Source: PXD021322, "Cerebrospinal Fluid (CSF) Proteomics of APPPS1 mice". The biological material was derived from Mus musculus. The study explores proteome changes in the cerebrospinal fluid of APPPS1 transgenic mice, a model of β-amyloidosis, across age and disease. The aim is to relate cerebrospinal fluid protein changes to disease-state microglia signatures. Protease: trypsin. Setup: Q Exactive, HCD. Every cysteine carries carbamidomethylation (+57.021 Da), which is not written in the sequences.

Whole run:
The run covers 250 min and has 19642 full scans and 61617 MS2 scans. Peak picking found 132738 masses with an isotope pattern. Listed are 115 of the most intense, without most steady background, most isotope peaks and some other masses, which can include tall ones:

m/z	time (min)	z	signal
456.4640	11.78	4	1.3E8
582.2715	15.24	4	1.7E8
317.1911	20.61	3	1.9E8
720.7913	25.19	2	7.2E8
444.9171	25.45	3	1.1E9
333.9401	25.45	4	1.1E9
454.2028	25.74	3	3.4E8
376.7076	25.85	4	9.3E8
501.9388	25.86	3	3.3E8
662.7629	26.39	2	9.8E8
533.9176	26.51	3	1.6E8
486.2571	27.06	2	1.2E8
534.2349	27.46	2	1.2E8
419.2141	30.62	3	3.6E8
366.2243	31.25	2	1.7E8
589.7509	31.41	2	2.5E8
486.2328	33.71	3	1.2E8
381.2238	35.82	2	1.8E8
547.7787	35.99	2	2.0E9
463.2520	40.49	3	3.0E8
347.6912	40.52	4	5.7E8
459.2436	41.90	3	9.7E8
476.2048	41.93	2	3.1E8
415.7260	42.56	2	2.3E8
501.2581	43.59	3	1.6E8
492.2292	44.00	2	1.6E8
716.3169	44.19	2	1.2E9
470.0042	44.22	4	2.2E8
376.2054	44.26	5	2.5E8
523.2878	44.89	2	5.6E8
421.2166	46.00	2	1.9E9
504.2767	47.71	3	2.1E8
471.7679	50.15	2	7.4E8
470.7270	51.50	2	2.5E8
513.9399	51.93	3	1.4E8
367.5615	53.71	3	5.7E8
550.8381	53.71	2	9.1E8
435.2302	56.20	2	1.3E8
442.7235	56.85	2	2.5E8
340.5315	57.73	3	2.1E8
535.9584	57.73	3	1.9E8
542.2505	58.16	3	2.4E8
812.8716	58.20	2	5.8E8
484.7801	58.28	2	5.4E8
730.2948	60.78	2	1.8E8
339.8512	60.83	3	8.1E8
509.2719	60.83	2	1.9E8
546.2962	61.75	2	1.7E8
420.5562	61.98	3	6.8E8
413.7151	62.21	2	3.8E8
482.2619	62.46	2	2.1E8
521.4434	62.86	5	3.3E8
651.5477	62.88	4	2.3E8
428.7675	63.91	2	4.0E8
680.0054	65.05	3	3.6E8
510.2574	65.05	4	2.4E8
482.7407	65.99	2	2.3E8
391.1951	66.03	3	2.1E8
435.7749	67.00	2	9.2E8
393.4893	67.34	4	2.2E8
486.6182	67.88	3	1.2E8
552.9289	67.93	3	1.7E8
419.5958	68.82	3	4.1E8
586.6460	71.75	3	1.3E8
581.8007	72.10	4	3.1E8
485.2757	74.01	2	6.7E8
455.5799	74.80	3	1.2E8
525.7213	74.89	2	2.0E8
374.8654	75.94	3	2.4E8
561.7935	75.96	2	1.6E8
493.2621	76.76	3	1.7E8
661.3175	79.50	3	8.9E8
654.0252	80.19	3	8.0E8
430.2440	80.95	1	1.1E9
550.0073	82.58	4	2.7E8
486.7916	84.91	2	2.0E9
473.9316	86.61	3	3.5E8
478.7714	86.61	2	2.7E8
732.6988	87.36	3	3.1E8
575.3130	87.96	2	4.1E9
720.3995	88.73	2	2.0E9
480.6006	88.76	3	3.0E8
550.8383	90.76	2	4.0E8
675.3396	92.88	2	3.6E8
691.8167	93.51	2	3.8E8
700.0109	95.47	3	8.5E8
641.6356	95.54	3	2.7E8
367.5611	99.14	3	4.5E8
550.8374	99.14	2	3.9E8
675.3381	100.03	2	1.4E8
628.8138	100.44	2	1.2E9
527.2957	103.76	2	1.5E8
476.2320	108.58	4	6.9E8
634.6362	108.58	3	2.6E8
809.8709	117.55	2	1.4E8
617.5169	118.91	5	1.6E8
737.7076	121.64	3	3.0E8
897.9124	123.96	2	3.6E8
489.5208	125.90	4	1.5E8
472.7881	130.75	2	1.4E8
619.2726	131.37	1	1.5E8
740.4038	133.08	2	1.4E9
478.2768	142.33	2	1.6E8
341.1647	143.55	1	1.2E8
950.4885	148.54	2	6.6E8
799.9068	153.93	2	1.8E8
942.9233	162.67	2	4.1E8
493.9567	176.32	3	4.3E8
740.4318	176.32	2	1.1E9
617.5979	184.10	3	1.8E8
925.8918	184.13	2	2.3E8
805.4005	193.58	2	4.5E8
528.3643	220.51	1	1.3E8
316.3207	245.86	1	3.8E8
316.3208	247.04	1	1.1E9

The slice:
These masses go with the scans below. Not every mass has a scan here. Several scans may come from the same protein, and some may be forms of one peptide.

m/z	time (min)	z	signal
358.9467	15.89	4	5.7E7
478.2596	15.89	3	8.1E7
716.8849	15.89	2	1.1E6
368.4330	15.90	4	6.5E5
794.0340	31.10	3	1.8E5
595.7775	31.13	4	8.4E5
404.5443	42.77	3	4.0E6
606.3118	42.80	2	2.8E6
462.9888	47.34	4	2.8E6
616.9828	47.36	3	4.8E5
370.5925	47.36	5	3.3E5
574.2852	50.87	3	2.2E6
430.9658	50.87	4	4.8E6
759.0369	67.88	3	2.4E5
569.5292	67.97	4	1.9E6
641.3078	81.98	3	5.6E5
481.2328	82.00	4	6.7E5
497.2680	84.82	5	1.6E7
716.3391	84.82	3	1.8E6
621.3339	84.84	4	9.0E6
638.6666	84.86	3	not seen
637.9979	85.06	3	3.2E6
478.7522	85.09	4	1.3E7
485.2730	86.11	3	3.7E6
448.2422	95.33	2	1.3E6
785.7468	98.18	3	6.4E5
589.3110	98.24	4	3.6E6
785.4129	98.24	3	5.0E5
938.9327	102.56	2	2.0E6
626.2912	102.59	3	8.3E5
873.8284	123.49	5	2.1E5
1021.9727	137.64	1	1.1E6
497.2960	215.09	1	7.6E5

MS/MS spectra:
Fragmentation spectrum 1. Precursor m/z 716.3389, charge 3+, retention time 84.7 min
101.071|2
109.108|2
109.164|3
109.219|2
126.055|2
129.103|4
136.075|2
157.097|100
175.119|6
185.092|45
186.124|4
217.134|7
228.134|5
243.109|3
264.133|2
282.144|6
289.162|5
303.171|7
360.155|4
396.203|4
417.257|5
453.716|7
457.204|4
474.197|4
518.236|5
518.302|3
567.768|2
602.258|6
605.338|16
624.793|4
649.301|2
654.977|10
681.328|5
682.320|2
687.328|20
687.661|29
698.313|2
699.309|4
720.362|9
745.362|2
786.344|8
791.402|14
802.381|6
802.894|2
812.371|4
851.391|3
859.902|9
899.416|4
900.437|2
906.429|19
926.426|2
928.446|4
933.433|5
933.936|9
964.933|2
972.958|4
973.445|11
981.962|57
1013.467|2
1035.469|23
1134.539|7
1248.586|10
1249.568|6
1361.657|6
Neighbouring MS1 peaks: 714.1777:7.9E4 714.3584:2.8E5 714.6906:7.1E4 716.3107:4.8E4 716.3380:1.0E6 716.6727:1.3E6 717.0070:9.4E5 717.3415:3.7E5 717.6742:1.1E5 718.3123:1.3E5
Sequences that fit:
1. SPPFDNQLNVEDADSTKNR - 0.99
Source protein: Secretogranin-3 (Scg3, P47867)
Matched peaks: 157.097 = a(2), 981.962 = y(17)²⁺, 185.092 = b(2), 687.661 = y(18)³⁺+i, 1035.469 = y(9), 687.328 = y(18)³⁺, 906.429 = y(8), 605.338 = y(5), 791.402 = y(7), 973.445 = y(17)-NH3²⁺, 654.977 = y(17)³⁺, 1248.586 = y(11), 859.902 = y(15)²⁺, 720.362 = y(6), 933.936 = y(16)²⁺+i, 786.344 = b(7), 1134.539 = y(10), 453.716 = y(8)²⁺, 303.171 = y(5)²⁺, 802.381 = y(14)²⁺, 282.144 = b(3), 175.119 = y(1), 1361.657 = y(12), 602.258 = PFDNQ internal, 289.162 = y(2), 933.433 = y(16)²⁺, 417.257 = y(3), 518.236 = y(9)²⁺, 228.134 = LN internal, 681.328 = y(12)²⁺, 474.197 = PFDN internal, 396.203 = y(7)²⁺, 360.155 = PFD internal, 899.416 = b(8), 972.958 = y(17)-H2O²⁺, 624.793 = y(11)²⁺, 699.309 = PPFDNQ internal, 243.109 = NQ internal, 851.391 = y(15)-NH3²⁺, 518.302 = y(4), 101.071 = imm(Q), 264.133 = b(3)-H2O, 745.362 = y(13)²⁺, 1013.467 = b(9), 567.768 = y(10)²⁺

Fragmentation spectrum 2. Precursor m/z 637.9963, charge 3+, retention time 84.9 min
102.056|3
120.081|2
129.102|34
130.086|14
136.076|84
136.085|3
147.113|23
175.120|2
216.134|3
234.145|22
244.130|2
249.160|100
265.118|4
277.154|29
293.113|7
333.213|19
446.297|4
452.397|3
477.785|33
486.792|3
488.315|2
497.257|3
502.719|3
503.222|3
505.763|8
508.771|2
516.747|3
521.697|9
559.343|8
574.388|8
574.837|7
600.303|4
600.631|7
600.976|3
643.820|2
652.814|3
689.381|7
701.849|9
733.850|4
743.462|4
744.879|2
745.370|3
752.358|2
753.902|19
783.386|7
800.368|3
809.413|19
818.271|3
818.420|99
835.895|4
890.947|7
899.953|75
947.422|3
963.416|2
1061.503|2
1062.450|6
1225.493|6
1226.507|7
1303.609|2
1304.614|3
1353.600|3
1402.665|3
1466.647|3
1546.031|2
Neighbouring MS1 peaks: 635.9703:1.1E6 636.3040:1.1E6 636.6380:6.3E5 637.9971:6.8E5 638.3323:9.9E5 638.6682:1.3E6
Sequences that fit:
1. IYEENDRGVFDKIVSK - 0.99
Source protein: Secretogranin-3 (Scg3, P47867)
Matched peaks: 249.160 = a(2), 818.420 = y(14)²⁺, 136.076 = imm(Y), 899.953 = y(15)²⁺, 129.102 = y(1)-H2O, 277.154 = b(2), 147.113 = y(1), 234.145 = y(2), 333.213 = y(3), 809.413 = y(14)-H2O²⁺, 753.902 = y(13)²⁺, 130.086 = y(1)-NH3, 574.388 = y(5), 574.837 = y(10)²⁺, 689.381 = y(12)²⁺, 293.113 = YE internal, 890.947 = y(15)-H2O²⁺, 446.297 = y(4), 733.850 = b(12)²⁺, 265.118 = YE-CO internal, 600.303 = y(15)³⁺, 216.134 = y(2)-H2O, 102.056 = imm(E), 244.130 = DK internal, 120.081 = imm(F)

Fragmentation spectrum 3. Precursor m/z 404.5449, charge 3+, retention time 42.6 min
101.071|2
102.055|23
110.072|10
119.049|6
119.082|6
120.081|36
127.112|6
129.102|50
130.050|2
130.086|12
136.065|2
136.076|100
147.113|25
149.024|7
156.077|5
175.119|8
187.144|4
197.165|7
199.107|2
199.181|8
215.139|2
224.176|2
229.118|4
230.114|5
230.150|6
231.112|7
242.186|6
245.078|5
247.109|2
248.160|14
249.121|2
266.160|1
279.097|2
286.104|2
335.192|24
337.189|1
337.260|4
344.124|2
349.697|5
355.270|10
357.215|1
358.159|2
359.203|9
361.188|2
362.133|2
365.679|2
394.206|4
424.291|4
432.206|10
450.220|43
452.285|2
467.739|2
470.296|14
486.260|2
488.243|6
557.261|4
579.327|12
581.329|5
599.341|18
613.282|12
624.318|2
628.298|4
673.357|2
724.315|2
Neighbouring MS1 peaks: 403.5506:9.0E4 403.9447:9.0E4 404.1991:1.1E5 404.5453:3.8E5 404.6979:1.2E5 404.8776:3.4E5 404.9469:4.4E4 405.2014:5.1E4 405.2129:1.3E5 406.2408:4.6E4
Sequences that fit:
1. KLIDEYDSTK - 0.99
Source protein: Secretogranin-3 (Scg3, P47867)
Matched peaks: 136.076 = imm(Y), 129.102 = y(1)-H2O, 450.220 = y(4), 147.113 = y(1), 335.192 = y(3), 102.055 = imm(E), 599.341 = b(5), 248.160 = y(2), 470.296 = b(4), 130.086 = y(1)-NH3, 613.282 = y(5), 355.270 = b(3), 432.206 = y(4)-H2O, 230.150 = y(2)-H2O, 242.186 = b(2), 245.078 = DE internal, 581.329 = b(5)-H2O, 337.260 = b(3)-H2O, 229.118 = ID internal, 279.097 = YD internal, 358.159 = IDE internal, 224.176 = b(2)-H2O, 724.315 = y(6)-H2O, 452.285 = b(4)-H2O

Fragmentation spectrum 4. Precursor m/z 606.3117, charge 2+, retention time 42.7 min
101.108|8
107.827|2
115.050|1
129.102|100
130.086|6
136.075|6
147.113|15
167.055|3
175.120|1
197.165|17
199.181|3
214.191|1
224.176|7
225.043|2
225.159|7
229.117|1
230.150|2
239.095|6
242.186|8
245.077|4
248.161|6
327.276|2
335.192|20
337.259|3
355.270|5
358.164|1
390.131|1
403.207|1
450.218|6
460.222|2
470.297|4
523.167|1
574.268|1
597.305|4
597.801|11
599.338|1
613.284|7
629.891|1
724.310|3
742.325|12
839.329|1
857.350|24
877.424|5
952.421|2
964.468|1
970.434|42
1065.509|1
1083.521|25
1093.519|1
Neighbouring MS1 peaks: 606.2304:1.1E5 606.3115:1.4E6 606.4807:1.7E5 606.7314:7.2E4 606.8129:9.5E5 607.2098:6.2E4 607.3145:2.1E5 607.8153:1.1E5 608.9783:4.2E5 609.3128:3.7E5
Same neutral mass as scan 3, at another charge and at about the same time. The peaks in common include scan 3's b(3), b(4), b(5), y(1), y(2), y(3), y(4) and y(5).
Sequences that fit:
1. KLIDEYDSTK - 0.99
Source protein: Secretogranin-3 (Scg3, P47867)
Matched peaks: 129.102 = y(1)-H2O, 970.434 = y(8), 1083.521 = y(9), 857.350 = y(7), 335.192 = y(3), 147.113 = y(1), 742.325 = y(6), 597.801 = parent-NH3²⁺, 101.108 = a(1), 242.186 = b(2), 225.159 = b(2)-NH3, 224.176 = b(2)-H2O, 613.284 = y(5), 130.086 = y(1)-NH3, 248.161 = y(2), 136.075 = imm(Y), 450.218 = y(4), 355.270 = b(3), 877.424 = b(7), 470.297 = b(4), 597.305 = parent-H2O²⁺, 245.077 = DE internal, 337.259 = b(3)-H2O, 724.310 = y(6)-H2O, 327.276 = a(3), 952.421 = y(8)-H2O, 230.150 = y(2)-H2O, 1065.509 = b(9), 599.338 = b(5), 214.191 = a(2), 523.167 = DEYD internal, 229.117 = ID internal, 964.468 = b(8)

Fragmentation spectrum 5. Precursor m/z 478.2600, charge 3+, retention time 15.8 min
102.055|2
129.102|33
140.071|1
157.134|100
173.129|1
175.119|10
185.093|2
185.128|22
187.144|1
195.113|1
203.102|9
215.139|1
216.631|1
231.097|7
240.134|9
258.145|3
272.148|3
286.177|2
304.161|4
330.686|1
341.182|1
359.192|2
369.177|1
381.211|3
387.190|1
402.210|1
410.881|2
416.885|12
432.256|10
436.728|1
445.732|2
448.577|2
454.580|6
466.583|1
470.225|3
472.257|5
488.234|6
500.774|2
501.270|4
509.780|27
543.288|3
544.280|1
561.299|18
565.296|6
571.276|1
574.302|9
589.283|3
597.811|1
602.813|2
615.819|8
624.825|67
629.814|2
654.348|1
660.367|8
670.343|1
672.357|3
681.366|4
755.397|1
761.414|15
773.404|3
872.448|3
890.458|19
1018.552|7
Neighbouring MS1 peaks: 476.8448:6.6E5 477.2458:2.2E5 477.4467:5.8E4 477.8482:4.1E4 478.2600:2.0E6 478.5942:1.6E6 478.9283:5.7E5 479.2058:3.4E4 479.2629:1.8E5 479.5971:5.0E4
Sequences that fit:
1. AITEKETVEKER - 0.99
Source protein: Secretogranin-3 (Scg3, P47867)
Matched peaks: 157.134 = a(2), 624.825 = y(10)²⁺, 509.780 = y(8)²⁺, 185.128 = b(2), 890.458 = y(7), 561.299 = y(4), 761.414 = y(6), 416.885 = y(10)³⁺, 432.256 = y(3), 175.119 = y(1), 203.102 = TE-CO internal, 574.302 = y(9)²⁺, 240.134 = EK-H2O internal, 615.819 = y(10)-H2O²⁺, 660.367 = y(5), 231.097 = TE internal, 1018.552 = y(8), 454.580 = y(11)³⁺, 488.234 = TEKE internal, 565.296 = y(9)-H2O²⁺, 472.257 = parent-H2O³⁺, 304.161 = y(2), 681.366 = y(11)²⁺, 381.211 = y(6)²⁺, 272.148 = y(4)-H2O²⁺, 872.448 = y(7)-H2O, 258.145 = EK internal, 672.357 = b(6), 773.404 = b(7), 543.288 = y(4)-H2O, 500.774 = y(8)-H2O²⁺, 359.192 = TEK internal, 102.055 = imm(E), 286.177 = b(3), 445.732 = y(7)²⁺, 341.182 = TEK-H2O internal, 187.144 = IT-CO internal, 215.139 = IT internal, 216.631 = y(3)²⁺, 436.728 = y(7)-H2O²⁺, 387.190 = EKE internal, 330.686 = y(5)²⁺, 755.397 = b(7)-H2O, 654.348 = b(6)-H2O, 369.177 = EKE-H2O internal

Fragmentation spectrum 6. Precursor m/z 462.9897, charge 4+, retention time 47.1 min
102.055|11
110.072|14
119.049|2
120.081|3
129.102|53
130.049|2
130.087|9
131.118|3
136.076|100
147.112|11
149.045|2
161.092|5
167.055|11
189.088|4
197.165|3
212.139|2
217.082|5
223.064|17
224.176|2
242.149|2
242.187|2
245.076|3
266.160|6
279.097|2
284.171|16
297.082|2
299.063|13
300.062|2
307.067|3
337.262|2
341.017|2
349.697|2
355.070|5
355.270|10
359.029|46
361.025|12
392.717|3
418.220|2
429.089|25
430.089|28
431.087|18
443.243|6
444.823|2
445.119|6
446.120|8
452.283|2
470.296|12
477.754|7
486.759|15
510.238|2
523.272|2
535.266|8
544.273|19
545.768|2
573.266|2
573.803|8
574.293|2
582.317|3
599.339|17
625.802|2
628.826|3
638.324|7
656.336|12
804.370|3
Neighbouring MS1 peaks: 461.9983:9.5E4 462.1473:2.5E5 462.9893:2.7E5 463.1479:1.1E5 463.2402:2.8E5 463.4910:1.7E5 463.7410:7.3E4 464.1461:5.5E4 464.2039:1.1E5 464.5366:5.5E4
Compared with scan 3, the neutral mass is about 637.32 Da heavier. Shared peaks include scan 3's b(2), b(3), b(4), b(5) and y(1).
Sequences that fit:
1. KLIDEYDSTKSGLDHK - 0.99
Source protein: Secretogranin-3 (Scg3, P47867)
Matched peaks: 136.076 = imm(Y), 129.102 = y(1)-H2O, 544.273 = y(10)²⁺, 599.339 = b(5), 284.171 = y(2), 486.759 = y(9)²⁺, 110.072 = imm(H), 656.336 = y(6), 470.296 = b(4), 147.112 = y(1), 102.055 = imm(E), 355.270 = b(3), 130.087 = y(1)-NH3, 535.266 = y(10)-H2O²⁺, 638.324 = y(6)-H2O, 477.754 = y(9)-H2O²⁺, 266.160 = y(2)-H2O, 443.243 = y(8)²⁺, 217.082 = DE-CO internal, 161.092 = ST-CO internal, 189.088 = ST internal, 392.717 = y(7)²⁺, 245.076 = DE internal, 582.317 = b(5)-NH3, 337.262 = b(3)-H2O, 625.802 = y(11)²⁺, 242.187 = b(2), 452.283 = b(4)-H2O, 224.176 = b(2)-H2O, 279.097 = YD internal

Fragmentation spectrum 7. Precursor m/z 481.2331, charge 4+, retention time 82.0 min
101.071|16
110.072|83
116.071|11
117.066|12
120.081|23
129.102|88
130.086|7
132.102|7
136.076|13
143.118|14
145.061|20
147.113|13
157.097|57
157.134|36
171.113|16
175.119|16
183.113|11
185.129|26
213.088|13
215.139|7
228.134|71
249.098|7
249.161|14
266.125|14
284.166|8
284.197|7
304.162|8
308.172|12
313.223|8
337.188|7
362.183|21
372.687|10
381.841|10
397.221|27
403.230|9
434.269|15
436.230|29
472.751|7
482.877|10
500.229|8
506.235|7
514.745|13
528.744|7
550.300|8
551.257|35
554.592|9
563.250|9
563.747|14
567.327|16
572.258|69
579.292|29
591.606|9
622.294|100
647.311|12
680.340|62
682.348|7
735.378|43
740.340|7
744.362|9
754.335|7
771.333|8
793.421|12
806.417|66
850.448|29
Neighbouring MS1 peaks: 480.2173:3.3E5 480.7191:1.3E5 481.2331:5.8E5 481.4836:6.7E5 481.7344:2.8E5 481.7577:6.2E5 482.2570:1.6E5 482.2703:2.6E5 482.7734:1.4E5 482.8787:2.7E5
Sequences that fit:
1. SGLDHKFQDDPDGLHQL - 0.85
Source protein: Secretogranin-3 (Scg3, P47867)
Matched peaks: 110.072 = imm(H), 572.258 = b(10)²⁺, 436.230 = GLHQ internal, 397.221 = y(3), 120.081 = imm(F), 145.061 = b(2), 101.071 = imm(Q), 567.327 = y(5), 563.747 = b(10)-NH3²⁺, 514.745 = b(9)²⁺, 308.172 = GLH internal, 117.066 = a(2), 381.841 = b(10)³⁺, 563.250 = b(10)-H2O²⁺, 550.300 = y(5)-NH3, 284.166 = y(5)²⁺, 132.102 = y(1), 506.235 = b(9)-NH3²⁺, 682.348 = y(6)

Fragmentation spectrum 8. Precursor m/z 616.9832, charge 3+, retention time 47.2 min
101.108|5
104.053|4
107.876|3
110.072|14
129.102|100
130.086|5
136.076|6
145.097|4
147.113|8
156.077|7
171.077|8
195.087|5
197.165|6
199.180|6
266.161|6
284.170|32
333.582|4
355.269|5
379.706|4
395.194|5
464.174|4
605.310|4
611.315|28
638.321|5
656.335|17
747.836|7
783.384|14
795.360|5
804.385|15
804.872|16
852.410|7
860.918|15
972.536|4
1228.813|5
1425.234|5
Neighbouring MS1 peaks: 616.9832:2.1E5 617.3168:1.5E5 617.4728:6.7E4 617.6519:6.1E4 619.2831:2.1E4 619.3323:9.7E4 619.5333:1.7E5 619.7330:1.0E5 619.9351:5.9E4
Same neutral mass as scan 6, at another charge and at about the same time. Shared peaks include scan 6's b(3), y(1), y(2) and y(6).
Sequences that fit:
1. KLIDEYDSTKSGLDHK - 0.90
Source protein: Secretogranin-3 (Scg3, P47867)
Matched peaks: 129.102 = y(1)-H2O, 284.170 = y(2), 656.335 = y(6), 804.385 = y(14)²⁺, 860.918 = y(15)²⁺, 110.072 = imm(H), 783.384 = b(14)²⁺, 147.113 = y(1), 852.410 = y(15)-NH3²⁺, 747.836 = y(13)²⁺, 136.076 = imm(Y), 266.161 = y(2)-H2O, 101.108 = a(1), 355.269 = b(3), 638.321 = y(6)-H2O, 130.086 = y(1)-NH3

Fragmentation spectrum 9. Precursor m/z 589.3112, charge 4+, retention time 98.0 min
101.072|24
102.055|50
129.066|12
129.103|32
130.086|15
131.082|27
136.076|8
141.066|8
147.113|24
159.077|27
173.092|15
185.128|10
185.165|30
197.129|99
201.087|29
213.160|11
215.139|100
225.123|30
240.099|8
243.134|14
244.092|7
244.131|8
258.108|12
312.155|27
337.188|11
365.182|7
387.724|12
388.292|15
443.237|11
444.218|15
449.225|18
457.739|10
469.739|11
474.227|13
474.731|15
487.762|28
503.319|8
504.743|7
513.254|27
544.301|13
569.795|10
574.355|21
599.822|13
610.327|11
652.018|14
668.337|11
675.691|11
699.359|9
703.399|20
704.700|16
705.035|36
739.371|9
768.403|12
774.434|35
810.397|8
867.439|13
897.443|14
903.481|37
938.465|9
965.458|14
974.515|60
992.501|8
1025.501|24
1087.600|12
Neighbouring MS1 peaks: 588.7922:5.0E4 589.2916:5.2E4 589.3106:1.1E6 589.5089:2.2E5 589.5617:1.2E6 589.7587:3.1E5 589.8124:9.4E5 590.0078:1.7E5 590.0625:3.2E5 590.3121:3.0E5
Sequences that fit:
1. ELSAERPLNEQIAEAEADKIK - 0.98
Source protein: Secretogranin-3 (Scg3, P47867)
Matched peaks: 215.139 = a(2), 974.515 = y(9), 102.055 = a(1), 903.481 = y(8), 705.035 = y(19)³⁺+i, 774.434 = y(7), 129.103 = y(1)-H2O, 225.123 = b(2)-H2O, 201.087 = AE internal, 487.762 = y(9)²⁺, 159.077 = SA internal, 312.155 = b(3)-H2O, 131.082 = SA-CO internal, 147.113 = y(1), 101.072 = imm(Q), 574.355 = y(5), 703.399 = y(6), 704.700 = y(19)³⁺, 173.092 = AE-CO internal, 444.218 = SAER internal, 130.086 = y(1)-NH3, 388.292 = y(3), 243.134 = b(2), 652.018 = y(17)³⁺, 599.822 = y(11)-NH3²⁺, 544.301 = y(10)²⁺, 1087.600 = y(10), 387.724 = y(7)²⁺, 258.108 = EQ internal, 668.337 = b(6)-H2O, 675.691 = y(18)³⁺, 443.237 = y(8)-H2O²⁺, 185.128 = IA internal, 141.066 = SA-H2O internal, 503.319 = y(4), 240.099 = EQ-H2O internal, 244.131 = DK internal, 244.092 = NE internal

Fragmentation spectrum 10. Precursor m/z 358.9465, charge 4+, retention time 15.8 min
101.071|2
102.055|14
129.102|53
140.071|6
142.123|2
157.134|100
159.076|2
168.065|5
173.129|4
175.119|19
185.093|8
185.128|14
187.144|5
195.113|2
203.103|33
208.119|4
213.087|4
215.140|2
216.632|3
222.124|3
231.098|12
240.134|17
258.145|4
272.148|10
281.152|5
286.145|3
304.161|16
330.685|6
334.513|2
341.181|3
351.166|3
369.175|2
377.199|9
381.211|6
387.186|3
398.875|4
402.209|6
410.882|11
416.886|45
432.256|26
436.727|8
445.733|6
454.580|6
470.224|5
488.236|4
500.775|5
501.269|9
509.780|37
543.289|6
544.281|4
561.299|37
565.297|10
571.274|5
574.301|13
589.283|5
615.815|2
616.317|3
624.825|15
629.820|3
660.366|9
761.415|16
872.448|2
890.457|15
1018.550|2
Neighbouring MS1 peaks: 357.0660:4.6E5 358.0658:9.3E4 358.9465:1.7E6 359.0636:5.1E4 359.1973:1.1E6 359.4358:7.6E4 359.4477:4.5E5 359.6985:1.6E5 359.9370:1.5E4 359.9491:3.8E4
Same neutral mass as scan 5, in a different charge state and at about the same time. Shared peaks include scan 5's y(7), y(7)²⁺, y(8), y(8)²⁺, y(9)²⁺, y(10)²⁺, y(10)³⁺ and y(11)³⁺.
Sequences that fit:
1. AITEKETVEKER - 0.99
Source protein: Secretogranin-3 (Scg3, P47867)
Matched peaks: 157.134 = a(2), 416.886 = y(10)³⁺, 509.780 = y(8)²⁺, 561.299 = y(4), 203.103 = TE-CO internal, 432.256 = y(3), 175.119 = y(1), 240.134 = EK-H2O internal, 304.161 = y(2), 761.415 = y(6), 890.457 = y(7), 624.825 = y(10)²⁺, 185.128 = b(2), 102.055 = imm(E), 574.301 = y(9)²⁺, 231.098 = TE internal, 272.148 = y(4)-H2O²⁺, 565.297 = y(9)-H2O²⁺, 660.366 = y(5), 436.727 = y(7)-H2O²⁺, 330.685 = y(5)²⁺, 543.289 = y(4)-H2O, 381.211 = y(6)²⁺, 454.580 = y(11)³⁺, 445.733 = y(7)²⁺, 187.144 = IT-CO internal, 500.775 = y(8)-H2O²⁺, 281.152 = y(4)²⁺, 258.145 = EK internal, 208.119 = y(3)-NH3²⁺, 488.236 = TEKE internal, 213.087 = TE-H2O internal, 616.317 = y(10)-NH3²⁺, 387.186 = EKE internal, 216.632 = y(3)²⁺, 1018.550 = y(8), 872.448 = y(7)-H2O, 369.175 = EKE-H2O internal, 215.140 = IT internal, 615.815 = y(10)-H2O²⁺

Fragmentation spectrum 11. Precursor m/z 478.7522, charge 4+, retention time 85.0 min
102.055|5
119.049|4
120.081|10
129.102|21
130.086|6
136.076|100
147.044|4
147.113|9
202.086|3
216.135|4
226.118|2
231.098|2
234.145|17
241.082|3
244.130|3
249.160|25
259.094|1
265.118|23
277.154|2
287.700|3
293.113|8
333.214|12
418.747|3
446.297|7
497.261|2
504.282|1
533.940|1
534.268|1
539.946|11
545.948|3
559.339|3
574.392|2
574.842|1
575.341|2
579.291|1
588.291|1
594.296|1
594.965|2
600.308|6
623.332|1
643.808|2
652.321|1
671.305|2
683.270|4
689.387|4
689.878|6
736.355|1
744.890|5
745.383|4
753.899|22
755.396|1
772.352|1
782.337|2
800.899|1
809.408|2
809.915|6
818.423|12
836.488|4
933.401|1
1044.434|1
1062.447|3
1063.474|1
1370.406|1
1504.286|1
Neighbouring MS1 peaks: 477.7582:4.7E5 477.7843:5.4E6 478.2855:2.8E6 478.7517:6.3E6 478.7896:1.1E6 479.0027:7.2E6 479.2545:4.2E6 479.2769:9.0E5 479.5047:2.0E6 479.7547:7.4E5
The same neutral mass as scan 2, in a different charge state and at about the same time. Shared peaks include scan 2's y(2), y(3), y(4), y(5), y(10)²⁺, y(13)²⁺, y(14)²⁺ and y(15)³⁺.
Sequences that fit:
1. IYEENDRGVFDKIVSK - 0.99
Source protein: Secretogranin-3 (Scg3, P47867)
Matched peaks: 136.076 = imm(Y), 249.160 = a(2), 265.118 = YE-CO internal, 753.899 = y(13)²⁺, 129.102 = y(1)-H2O, 234.145 = y(2), 818.423 = y(14)²⁺, 333.214 = y(3), 120.081 = imm(F), 147.113 = y(1), 293.113 = YE internal, 446.297 = y(4), 130.086 = y(1)-NH3, 600.308 = y(15)³⁺, 744.890 = y(13)-H2O²⁺, 102.055 = imm(E), 836.488 = y(7), 745.383 = y(13)-NH3²⁺, 216.135 = y(2)-H2O, 244.130 = DK internal, 241.082 = EE-H2O internal, 545.948 = y(14)³⁺, 418.747 = y(7)²⁺, 287.700 = y(5)²⁺, 277.154 = b(2), 231.098 = EE-CO internal, 574.392 = y(5), 575.341 = y(10)²⁺+i, 809.408 = y(14)-H2O²⁺, 574.842 = y(10)²⁺, 504.282 = FDKI internal, 259.094 = EE internal

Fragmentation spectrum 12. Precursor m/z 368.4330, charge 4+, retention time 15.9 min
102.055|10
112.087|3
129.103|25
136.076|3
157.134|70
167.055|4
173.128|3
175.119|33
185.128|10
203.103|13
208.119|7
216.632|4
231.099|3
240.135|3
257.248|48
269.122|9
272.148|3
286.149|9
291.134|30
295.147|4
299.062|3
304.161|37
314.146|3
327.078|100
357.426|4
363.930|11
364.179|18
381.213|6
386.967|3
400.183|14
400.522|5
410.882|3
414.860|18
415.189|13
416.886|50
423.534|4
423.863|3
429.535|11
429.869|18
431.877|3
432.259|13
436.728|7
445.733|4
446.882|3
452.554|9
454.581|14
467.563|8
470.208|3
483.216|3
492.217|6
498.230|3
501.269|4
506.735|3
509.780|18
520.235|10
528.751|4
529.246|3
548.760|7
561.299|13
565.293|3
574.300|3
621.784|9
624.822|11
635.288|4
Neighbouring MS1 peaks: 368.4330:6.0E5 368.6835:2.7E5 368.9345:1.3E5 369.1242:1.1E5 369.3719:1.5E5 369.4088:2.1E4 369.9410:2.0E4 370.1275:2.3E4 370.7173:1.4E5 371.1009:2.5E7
Sequences that fit: no peptide assigned

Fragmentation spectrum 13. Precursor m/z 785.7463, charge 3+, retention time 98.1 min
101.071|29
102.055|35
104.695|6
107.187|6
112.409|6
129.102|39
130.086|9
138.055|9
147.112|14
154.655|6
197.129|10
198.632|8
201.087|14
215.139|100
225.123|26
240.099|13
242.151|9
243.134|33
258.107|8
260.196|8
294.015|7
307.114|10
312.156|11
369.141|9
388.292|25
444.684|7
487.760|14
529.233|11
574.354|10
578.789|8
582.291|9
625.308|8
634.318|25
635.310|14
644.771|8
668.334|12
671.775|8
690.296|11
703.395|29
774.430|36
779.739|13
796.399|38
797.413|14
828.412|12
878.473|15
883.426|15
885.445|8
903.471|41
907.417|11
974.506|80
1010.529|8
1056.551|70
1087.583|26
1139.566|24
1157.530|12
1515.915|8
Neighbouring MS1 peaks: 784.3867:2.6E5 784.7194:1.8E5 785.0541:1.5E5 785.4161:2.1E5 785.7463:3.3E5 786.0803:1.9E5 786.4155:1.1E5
Sequences that fit:
1. ELSAERPLNEQIAEAEADKIK picked at isotope +1 - 0.99
Source protein: Secretogranin-3 (Scg3, P47867)
Matched peaks: 215.139 = a(2), 974.506 = y(9), 1056.551 = y(19)²⁺, 903.471 = y(8), 129.102 = y(1)-H2O, 774.430 = y(7), 102.055 = a(1), 243.134 = b(2), 703.395 = y(6), 101.071 = imm(Q), 1087.583 = y(10), 225.123 = b(2)-H2O, 388.292 = y(3), 634.318 = b(11)²⁺, 1139.566 = b(10), 878.473 = b(8)-H2O, 201.087 = AE internal, 487.760 = y(9)²⁺, 147.112 = y(1), 240.099 = EQ-H2O internal, 779.739 = parent-NH3³⁺, 668.334 = b(6)-H2O, 312.156 = b(3)-H2O, 574.354 = y(5), 582.291 = PLNEQ internal, 130.086 = y(1)-NH3, 242.151 = QI internal, 258.107 = EQ internal, 1010.529 = b(9), 260.196 = y(2), 625.308 = b(11)-H2O²⁺

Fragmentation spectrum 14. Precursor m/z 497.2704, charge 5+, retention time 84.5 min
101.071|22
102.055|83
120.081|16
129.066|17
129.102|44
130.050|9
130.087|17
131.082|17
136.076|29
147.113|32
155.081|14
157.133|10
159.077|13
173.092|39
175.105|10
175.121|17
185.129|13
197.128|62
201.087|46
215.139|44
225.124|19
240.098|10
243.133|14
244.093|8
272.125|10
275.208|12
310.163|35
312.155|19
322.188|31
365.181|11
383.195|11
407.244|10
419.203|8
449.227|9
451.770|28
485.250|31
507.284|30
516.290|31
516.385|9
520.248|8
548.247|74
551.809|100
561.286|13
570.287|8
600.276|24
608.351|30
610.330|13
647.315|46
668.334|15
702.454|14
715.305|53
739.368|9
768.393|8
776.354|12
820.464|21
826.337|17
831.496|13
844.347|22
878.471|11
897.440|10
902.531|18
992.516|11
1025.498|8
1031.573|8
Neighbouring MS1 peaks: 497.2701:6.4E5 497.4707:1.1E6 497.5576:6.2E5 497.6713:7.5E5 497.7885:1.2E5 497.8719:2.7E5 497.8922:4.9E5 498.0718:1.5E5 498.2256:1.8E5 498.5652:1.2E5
Against scan 9, the neutral mass is about 128.10 Da heavier. The peaks in common include scan 9's b(2) and y(1). Moved by the same mass, divided by the ion's charge: that scan's y(3) to 516.385 (y(4) here), y(5) to 702.454 (y(6) here), y(6) to 831.496 (y(7) here), y(7) to 902.531 (y(8) here), y(7)²⁺ to 451.770 (y(8)²⁺ here).
Sequences that fit:
1. ELSAERPLNEQIAEAEADKIKK - 0.99
Source protein: Secretogranin-3 (Scg3, P47867)
Matched peaks: 551.809 = y(10)²⁺, 102.055 = a(1), 201.087 = AE internal, 129.102 = y(1)-H2O, 215.139 = a(2), 173.092 = AE-CO internal, 147.113 = y(1), 516.290 = y(9)²⁺, 507.284 = y(9)-H2O²⁺, 608.351 = y(11)²⁺, 451.770 = y(8)²⁺, 101.071 = imm(Q), 312.155 = b(3)-H2O, 225.124 = b(2)-H2O, 902.531 = y(8), 130.087 = y(1)-NH3, 131.082 = SA-CO internal, 668.334 = b(6)-H2O, 243.133 = b(2), 702.454 = y(6), 561.286 = b(10)-H2O²⁺, 159.077 = SA internal, 831.496 = y(7), 185.129 = IA internal, 275.208 = y(2), 992.516 = b(9)-H2O, 878.471 = b(8)-H2O, 383.195 = b(4)-H2O, 407.244 = y(7)-H2O²⁺, 272.125 = AEA internal, 157.133 = IA-CO internal, 516.385 = y(4), 570.287 = b(10)²⁺, 244.093 = NE internal, 1031.573 = y(9)

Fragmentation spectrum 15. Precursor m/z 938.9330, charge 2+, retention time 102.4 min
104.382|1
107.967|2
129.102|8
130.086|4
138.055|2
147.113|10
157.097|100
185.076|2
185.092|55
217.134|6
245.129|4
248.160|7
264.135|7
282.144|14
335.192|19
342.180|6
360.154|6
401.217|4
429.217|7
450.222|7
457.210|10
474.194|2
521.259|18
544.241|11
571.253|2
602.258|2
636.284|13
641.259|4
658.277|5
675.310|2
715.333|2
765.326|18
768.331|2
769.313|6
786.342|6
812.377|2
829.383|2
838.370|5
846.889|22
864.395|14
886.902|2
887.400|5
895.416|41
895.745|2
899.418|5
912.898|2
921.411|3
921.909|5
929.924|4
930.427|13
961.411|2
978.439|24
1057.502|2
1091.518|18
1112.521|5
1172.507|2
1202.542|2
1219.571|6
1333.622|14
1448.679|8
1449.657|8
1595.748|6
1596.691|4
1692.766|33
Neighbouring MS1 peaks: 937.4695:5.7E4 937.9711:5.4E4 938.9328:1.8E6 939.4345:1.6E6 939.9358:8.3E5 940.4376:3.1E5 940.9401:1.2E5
Against scan 1, this peptide measures about 270.14 Da lighter. The peaks in common include that scan's b(2), b(3), b(7) and b(8). Shifted by that mass: scan 1's y(3) to 147.113 (y(1) here), y(4) to 248.160 (y(2) here), y(5) to 335.192 (y(3) here), y(6) to 450.222 (y(4) here), y(7) to 521.259 (y(5) here).
Sequences that fit:
1. SPPFDNQLNVEDADSTK - 0.99
Source protein: Secretogranin-3 (Scg3, P47867)
Matched peaks: 157.097 = a(2), 185.092 = b(2), 895.416 = y(16)²⁺, 1692.766 = y(15), 978.439 = y(9), 846.889 = y(15)²⁺, 335.192 = y(3), 1091.518 = y(10), 521.259 = y(5), 765.326 = y(7), 1333.622 = y(12), 282.144 = b(3), 864.395 = y(8), 636.284 = y(6), 930.427 = parent-NH3²⁺, 544.241 = b(5), 457.210 = PPFD internal, 147.113 = y(1), 129.102 = y(1)-H2O, 429.217 = b(4), 248.160 = y(2), 264.135 = b(3)-H2O, 450.222 = y(4), 360.154 = PFD internal, 786.342 = b(7), 217.134 = PF-CO internal, 1219.571 = y(11), 769.313 = b(7)-NH3, 342.180 = PPF internal, 658.277 = b(6), 899.418 = b(8), 838.370 = y(15)-NH3²⁺, 641.259 = b(6)-NH3, 130.086 = y(1)-NH3, 401.217 = a(4), 929.924 = parent-H2O²⁺, 245.129 = PF internal, 886.902 = y(16)-NH3²⁺, 602.258 = PFDNQ internal, 1202.542 = y(11)-NH3, 961.411 = y(9)-NH3, 571.253 = PPFDN internal, 768.331 = b(7)-H2O

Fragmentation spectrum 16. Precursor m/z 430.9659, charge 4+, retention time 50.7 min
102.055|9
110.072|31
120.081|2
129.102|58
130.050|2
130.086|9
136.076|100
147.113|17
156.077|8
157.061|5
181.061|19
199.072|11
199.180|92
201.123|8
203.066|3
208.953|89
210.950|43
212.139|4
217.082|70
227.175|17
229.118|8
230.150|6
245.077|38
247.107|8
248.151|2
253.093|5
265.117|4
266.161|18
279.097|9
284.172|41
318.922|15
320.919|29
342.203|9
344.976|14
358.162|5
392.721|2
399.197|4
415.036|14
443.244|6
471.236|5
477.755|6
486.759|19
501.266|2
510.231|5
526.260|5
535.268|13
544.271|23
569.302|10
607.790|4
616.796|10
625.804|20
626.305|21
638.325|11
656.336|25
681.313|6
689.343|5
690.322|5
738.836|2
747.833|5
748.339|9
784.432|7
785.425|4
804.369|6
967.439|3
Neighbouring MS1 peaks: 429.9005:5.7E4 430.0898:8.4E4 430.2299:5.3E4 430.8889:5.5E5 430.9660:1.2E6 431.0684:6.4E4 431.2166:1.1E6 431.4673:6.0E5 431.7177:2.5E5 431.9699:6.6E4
Against scan 8, this peptide measures about 128.09 Da lighter. The peaks in common include scan 8's y(1), y(2), y(6), y(13)²⁺ and y(14)²⁺. Shifted by that mass: scan 8's b(3) to 227.175 (b(2) here).
Sequences that fit:
1. LIDEYDSTKSGLDHK - 0.99
Source protein: Secretogranin-3 (Scg3, P47867)
Matched peaks: 136.076 = imm(Y), 199.180 = a(2), 217.082 = DE-CO internal, 129.102 = y(1)-H2O, 284.172 = y(2), 245.077 = DE internal, 110.072 = imm(H), 656.336 = y(6), 544.271 = y(10)²⁺, 626.305 = y(11)²⁺+i, 625.804 = y(11)²⁺, 486.759 = y(9)²⁺, 266.161 = y(2)-H2O, 227.175 = b(2), 147.113 = y(1), 535.268 = y(10)-H2O²⁺, 638.325 = y(6)-H2O, 569.302 = y(5), 616.796 = y(11)-H2O²⁺, 748.339 = y(13)²⁺+i, 102.055 = imm(E), 279.097 = YD internal, 130.086 = y(1)-NH3, 342.203 = b(3), 201.123 = ID-CO internal, 229.118 = ID internal, 784.432 = y(7), 477.755 = y(9)-H2O²⁺, 443.244 = y(8)²⁺, 681.313 = y(12)-H2O²⁺, 230.150 = TK internal, 804.369 = y(14)²⁺, 747.833 = y(13)²⁺, 690.322 = y(12)²⁺, 471.236 = b(4), 253.093 = DH internal, 358.162 = IDE internal, 399.197 = y(3), 212.139 = TK-H2O internal, 203.066 = DS internal, 392.721 = y(7)²⁺, 738.836 = y(13)-H2O²⁺

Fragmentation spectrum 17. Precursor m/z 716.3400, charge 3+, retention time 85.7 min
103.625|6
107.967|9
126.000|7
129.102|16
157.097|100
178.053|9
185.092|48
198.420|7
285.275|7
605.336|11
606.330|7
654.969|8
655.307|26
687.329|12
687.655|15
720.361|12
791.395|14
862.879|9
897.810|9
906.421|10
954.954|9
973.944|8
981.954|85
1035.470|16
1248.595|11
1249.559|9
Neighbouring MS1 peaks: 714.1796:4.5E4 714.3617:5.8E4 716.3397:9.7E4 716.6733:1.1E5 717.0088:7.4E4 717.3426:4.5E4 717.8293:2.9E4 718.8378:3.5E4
Same precursor as scan 1. Recurring here: that scan's y(5), y(6), y(7), y(8), y(9), y(11), y(17)²⁺ and y(18)³⁺.
Sequences that fit:
1. SPPFDNQLNVEDADSTKNR - 0.90
Source protein: Secretogranin-3 (Scg3, P47867)
Matched peaks: 157.097 = a(2), 981.954 = y(17)²⁺, 185.092 = b(2), 1035.470 = y(9), 791.395 = y(7), 687.329 = y(18)³⁺, 720.361 = y(6), 605.336 = y(5), 1248.595 = y(11), 906.421 = y(8)

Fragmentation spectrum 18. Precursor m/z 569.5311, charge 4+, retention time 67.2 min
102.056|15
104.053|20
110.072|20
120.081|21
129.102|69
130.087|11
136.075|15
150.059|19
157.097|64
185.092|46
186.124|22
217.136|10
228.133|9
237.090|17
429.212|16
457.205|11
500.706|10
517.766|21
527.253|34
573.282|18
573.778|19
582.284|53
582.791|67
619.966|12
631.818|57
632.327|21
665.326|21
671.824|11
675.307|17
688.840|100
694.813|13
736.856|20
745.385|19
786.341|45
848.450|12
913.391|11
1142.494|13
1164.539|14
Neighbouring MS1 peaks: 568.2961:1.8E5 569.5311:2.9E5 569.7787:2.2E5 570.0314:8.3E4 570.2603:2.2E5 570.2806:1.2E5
Relative to scan 1, the neutral mass is about 128.10 Da heavier. Recurring here: scan 1's b(2) and b(7). Shifted by that mass, divided by the ion's charge: that scan's y(6) to 848.450 (y(7) here), y(8)²⁺ to 517.766 (y(9)²⁺ here), y(9)²⁺ to 582.284 (y(10)²⁺ here), y(10)²⁺ to 631.818 (y(11)²⁺ here), y(11)²⁺ to 688.840 (y(12)²⁺ here).
Sequences that fit:
1. SPPFDNQLNVEDADSTKNRK - 0.90
Source protein: Secretogranin-3 (Scg3, P47867)
Matched peaks: 688.840 = y(12)²⁺, 129.102 = y(1)-H2O, 582.791 = y(10)²⁺+i, 157.097 = a(2), 631.818 = y(11)²⁺, 582.284 = y(10)²⁺, 185.092 = b(2), 786.341 = b(7), 517.766 = y(9)²⁺, 120.081 = imm(F), 665.326 = y(17)³⁺, 745.385 = y(13)²⁺, 573.778 = y(10)-NH3²⁺, 573.282 = y(10)-H2O²⁺, 429.212 = b(4), 102.056 = imm(E), 848.450 = y(7), 130.087 = y(1)-NH3, 457.205 = PPFD internal, 228.133 = LN internal

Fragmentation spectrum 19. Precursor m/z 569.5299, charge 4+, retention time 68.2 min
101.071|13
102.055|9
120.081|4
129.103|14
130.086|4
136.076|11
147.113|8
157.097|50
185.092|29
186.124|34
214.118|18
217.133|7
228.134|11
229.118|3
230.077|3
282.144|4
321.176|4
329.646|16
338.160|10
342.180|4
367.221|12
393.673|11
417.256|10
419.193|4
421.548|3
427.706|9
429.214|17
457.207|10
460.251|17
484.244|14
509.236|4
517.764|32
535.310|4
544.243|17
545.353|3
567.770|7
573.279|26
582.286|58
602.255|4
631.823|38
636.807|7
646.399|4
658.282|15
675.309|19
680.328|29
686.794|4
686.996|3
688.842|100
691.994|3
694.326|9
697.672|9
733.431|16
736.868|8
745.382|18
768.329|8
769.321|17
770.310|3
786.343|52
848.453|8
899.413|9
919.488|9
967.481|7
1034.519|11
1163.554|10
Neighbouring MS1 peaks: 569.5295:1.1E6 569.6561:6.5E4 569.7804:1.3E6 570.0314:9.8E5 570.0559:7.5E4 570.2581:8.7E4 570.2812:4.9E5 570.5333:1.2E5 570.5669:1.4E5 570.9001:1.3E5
Same precursor as scan 18. Recurring here: scan 18's b(4), b(7), y(7), y(9)²⁺, y(10)²⁺, y(11)²⁺, y(12)²⁺ and y(13)²⁺.
Sequences that fit:
1. SPPFDNQLNVEDADSTKNRK - 0.95
Source protein: Secretogranin-3 (Scg3, P47867)
Matched peaks: 688.842 = y(12)²⁺, 582.286 = y(10)²⁺, 786.343 = b(7), 157.097 = a(2), 631.823 = y(11)²⁺, 186.124 = NV-CO internal, 517.764 = y(9)²⁺, 185.092 = b(2), 680.328 = y(12)-NH3²⁺, 573.279 = y(10)-H2O²⁺, 214.118 = NV internal, 745.382 = y(13)²⁺, 544.243 = b(5), 769.321 = b(7)-NH3, 460.251 = y(8)²⁺, 429.214 = b(4), 733.431 = y(6), 658.282 = b(6), 129.103 = y(1)-H2O, 101.071 = imm(Q), 367.221 = y(6)²⁺, 228.134 = LN internal, 1034.519 = y(9), 417.256 = y(3), 457.207 = PPFD internal, 1163.554 = y(10), 697.672 = y(18)³⁺, 102.055 = imm(E), 919.488 = y(8), 768.329 = b(7)-H2O, 736.868 = y(13)-NH3²⁺, 848.453 = y(7), 147.113 = y(1), 282.144 = b(3), 342.180 = PPF internal, 646.399 = y(5), 120.081 = imm(F), 130.086 = y(1)-NH3, 602.255 = PFDNQ internal, 230.077 = DN internal, 545.353 = y(4), 421.548 = y(11)³⁺, 229.118 = VE internal

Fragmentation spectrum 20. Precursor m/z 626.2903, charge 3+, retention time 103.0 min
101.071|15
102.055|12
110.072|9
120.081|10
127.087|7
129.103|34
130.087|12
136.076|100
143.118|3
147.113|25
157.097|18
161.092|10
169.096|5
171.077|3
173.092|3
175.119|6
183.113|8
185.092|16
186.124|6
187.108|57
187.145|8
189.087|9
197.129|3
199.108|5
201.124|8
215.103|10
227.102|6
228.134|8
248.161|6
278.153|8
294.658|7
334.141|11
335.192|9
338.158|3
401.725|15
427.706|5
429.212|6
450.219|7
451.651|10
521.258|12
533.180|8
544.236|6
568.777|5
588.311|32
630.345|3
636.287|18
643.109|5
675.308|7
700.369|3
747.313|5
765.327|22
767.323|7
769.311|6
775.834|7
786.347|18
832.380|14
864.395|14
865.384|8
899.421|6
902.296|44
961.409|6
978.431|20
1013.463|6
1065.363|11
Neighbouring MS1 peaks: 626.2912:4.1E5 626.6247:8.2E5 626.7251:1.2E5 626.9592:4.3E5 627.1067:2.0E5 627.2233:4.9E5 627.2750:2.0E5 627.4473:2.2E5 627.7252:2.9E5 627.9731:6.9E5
The same neutral mass as scan 15, in a different charge state. The peaks in common include that scan's y(2), y(3), y(4), y(5), y(6), y(7), y(8) and y(9).
Sequences that fit:
1. SPPFDNQLNVEDADSTK - 0.99
Source protein: Secretogranin-3 (Scg3, P47867)
Matched peaks: 129.103 = y(1)-H2O, 147.113 = y(1), 765.327 = y(7), 978.431 = y(9), 786.347 = b(7), 636.287 = y(6), 157.097 = a(2), 185.092 = b(2), 101.071 = imm(Q), 864.395 = y(8), 130.087 = y(1)-NH3, 102.055 = imm(E), 521.258 = y(5), 120.081 = imm(F), 335.192 = y(3), 450.219 = y(4), 248.161 = y(2), 429.212 = b(4), 544.236 = b(5), 961.409 = y(9)-NH3, 899.421 = b(8), 769.311 = b(7)-NH3, 1013.463 = b(9), 747.313 = y(7)-H2O

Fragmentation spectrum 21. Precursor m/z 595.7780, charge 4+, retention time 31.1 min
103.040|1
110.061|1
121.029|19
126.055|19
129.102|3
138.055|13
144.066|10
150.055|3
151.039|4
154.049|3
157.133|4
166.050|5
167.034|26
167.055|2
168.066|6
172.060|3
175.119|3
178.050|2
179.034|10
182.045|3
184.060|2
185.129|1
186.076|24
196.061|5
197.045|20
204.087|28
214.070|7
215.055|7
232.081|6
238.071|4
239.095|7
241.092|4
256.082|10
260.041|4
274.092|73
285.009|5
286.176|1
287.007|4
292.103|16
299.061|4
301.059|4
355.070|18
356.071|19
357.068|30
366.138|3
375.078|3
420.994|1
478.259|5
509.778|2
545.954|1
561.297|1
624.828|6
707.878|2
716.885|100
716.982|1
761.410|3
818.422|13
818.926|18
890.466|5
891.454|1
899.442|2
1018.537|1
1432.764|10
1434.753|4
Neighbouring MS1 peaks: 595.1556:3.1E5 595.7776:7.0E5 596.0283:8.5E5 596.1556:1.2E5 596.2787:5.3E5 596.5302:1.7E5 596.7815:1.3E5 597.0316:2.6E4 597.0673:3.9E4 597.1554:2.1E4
Sequences that fit:
1. AITEKETVEKER, carrying O-linked sugar of composition HexNAc1Hex1NeuAc2 (+947.323 Da) at an undetermined site - 0.90
Source protein: Secretogranin-3 (Scg3, P47867)
Matched peaks: 716.885 = Y0²⁺, 274.092 = NeuAc-H2O, 204.087 = HexNAc, 186.076 = HexNAc-H2O, 818.926 = Y1²⁺+i, 292.103 = NeuAc, 138.055 = HexNAc fragment, 818.422 = Y1²⁺, 1432.764 = Y0, 144.066 = HexNAc fragment, 624.828 = y(10)²⁺, 168.066 = HexNAc-2H2O, 890.466 = y(7), 478.259 = Y0³⁺, 157.133 = a(2), 175.119 = y(1), 366.138 = HexHexNAc, 761.410 = y(6), 509.778 = y(8)²⁺, 561.297 = y(4), 185.129 = b(2), 286.176 = b(3), 1018.537 = y(8), 545.954 = Y1³⁺

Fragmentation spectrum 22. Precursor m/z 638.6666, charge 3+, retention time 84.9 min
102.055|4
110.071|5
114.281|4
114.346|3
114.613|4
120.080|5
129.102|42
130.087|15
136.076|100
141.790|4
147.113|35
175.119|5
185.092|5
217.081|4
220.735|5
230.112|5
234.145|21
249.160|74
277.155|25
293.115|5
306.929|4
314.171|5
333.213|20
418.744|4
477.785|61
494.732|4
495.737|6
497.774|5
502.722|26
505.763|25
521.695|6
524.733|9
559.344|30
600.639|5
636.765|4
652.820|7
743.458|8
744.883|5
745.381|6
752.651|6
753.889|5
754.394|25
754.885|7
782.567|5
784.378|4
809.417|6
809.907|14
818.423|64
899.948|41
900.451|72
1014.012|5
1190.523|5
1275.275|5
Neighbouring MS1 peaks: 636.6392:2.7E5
Sequences that fit:
1. IYEENDRGVFDKIVSK picked at isotope +2 - 0.90
Source protein: Secretogranin-3 (Scg3, P47867)
Matched peaks: 136.076 = imm(Y), 249.160 = a(2), 900.451 = y(15)²⁺+i, 818.423 = y(14)²⁺, 129.102 = y(1)-H2O, 899.948 = y(15)²⁺, 147.113 = y(1), 277.155 = b(2), 754.394 = y(13)²⁺+i, 234.145 = y(2), 333.213 = y(3), 130.087 = y(1)-NH3, 809.907 = y(14)-NH3²⁺, 809.417 = y(14)-H2O²⁺, 745.381 = y(13)-NH3²⁺, 120.080 = imm(F), 753.889 = y(13)²⁺, 293.115 = YE internal, 744.883 = y(13)-H2O²⁺, 418.744 = y(7)²⁺, 102.055 = imm(E)

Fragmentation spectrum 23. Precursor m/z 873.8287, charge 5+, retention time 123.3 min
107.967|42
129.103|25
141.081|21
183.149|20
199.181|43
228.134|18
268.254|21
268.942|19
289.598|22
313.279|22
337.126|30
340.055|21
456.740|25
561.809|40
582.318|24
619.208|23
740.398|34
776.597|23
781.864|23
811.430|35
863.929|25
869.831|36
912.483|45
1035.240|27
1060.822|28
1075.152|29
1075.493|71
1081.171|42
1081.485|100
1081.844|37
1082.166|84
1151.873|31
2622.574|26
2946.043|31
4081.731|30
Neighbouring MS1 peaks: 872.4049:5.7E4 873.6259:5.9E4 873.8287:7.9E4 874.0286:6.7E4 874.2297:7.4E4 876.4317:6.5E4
Sequences that fit:
1. LIDEYDSTKSGLDHKFQDDPDGLHQLDGTPLTAEDIVHK picked at isotope +2 - 0.60
Source protein: Secretogranin-3 (Scg3, P47867), if the peptide is right
Matched peaks: 912.483 = y(8), 199.181 = a(2), 1081.171 = b(29)³⁺, 561.809 = y(10)²⁺, 869.831 = parent-H2O⁵⁺, 811.430 = y(7), 740.398 = y(6), 456.740 = y(8)²⁺, 129.103 = y(1)-H2O

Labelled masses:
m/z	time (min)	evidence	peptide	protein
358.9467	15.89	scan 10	AITEKETVEKER	Scg3
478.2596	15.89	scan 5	AITEKETVEKER	Scg3
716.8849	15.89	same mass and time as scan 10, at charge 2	AITEKETVEKER	Scg3
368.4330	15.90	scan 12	unassigned	-
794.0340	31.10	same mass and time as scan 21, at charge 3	AITEKETVEKER plus O-linked sugar of composition HexNAc1Hex1NeuAc2 (+947.323 Da), site not determined	Scg3
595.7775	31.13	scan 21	AITEKETVEKER + O-linked sugar of composition HexNAc1Hex1NeuAc2 (+947.323 Da) (site open)	Scg3
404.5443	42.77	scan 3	KLIDEYDSTK	Scg3
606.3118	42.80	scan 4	KLIDEYDSTK	Scg3
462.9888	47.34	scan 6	KLIDEYDSTKSGLDHK	Scg3
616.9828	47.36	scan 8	KLIDEYDSTKSGLDHK	Scg3
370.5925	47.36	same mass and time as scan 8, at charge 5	KLIDEYDSTKSGLDHK	Scg3
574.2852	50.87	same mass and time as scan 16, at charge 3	LIDEYDSTKSGLDHK	Scg3
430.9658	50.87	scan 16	LIDEYDSTKSGLDHK	Scg3
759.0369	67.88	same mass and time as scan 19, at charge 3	SPPFDNQLNVEDADSTKNRK	Scg3
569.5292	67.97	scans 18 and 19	SPPFDNQLNVEDADSTKNRK	Scg3
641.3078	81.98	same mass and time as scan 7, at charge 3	SGLDHKFQDDPDGLHQL	Scg3
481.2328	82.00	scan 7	SGLDHKFQDDPDGLHQL	Scg3
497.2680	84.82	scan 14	ELSAERPLNEQIAEAEADKIKK	Scg3
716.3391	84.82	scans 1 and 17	SPPFDNQLNVEDADSTKNR	Scg3
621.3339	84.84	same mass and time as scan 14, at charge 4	ELSAERPLNEQIAEAEADKIKK	Scg3
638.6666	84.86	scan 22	IYEENDRGVFDKIVSK picked at isotope +2	Scg3
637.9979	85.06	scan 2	IYEENDRGVFDKIVSK	Scg3
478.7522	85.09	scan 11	IYEENDRGVFDKIVSK	Scg3
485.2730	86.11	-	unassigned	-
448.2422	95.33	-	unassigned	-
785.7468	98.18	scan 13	ELSAERPLNEQIAEAEADKIK picked at isotope +1	Scg3
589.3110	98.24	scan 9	ELSAERPLNEQIAEAEADKIK	Scg3
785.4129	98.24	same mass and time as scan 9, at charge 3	ELSAERPLNEQIAEAEADKIK	Scg3
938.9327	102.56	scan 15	SPPFDNQLNVEDADSTK	Scg3
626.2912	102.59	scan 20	SPPFDNQLNVEDADSTK	Scg3
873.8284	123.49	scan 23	LIDEYDSTKSGLDHKFQDDPDGLHQLDGTPLTAEDIVHK picked at isotope +2 (uncertain)	Scg3, if the peptide is right
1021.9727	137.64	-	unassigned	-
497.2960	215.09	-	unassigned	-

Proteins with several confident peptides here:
- Scans 1, 2, 3, 4, 5, 6, 7, 8, 9, 10, 11, 13, 14, 15, 16, 17, 18, 19, 20, 21 and 22: 11 peptides of Secretogranin-3 (Scg3, P47867). These scans cover residues 38-59, 83-94, 99-144 and 162-177 of its 471 residues. Scan 23 may belong here too.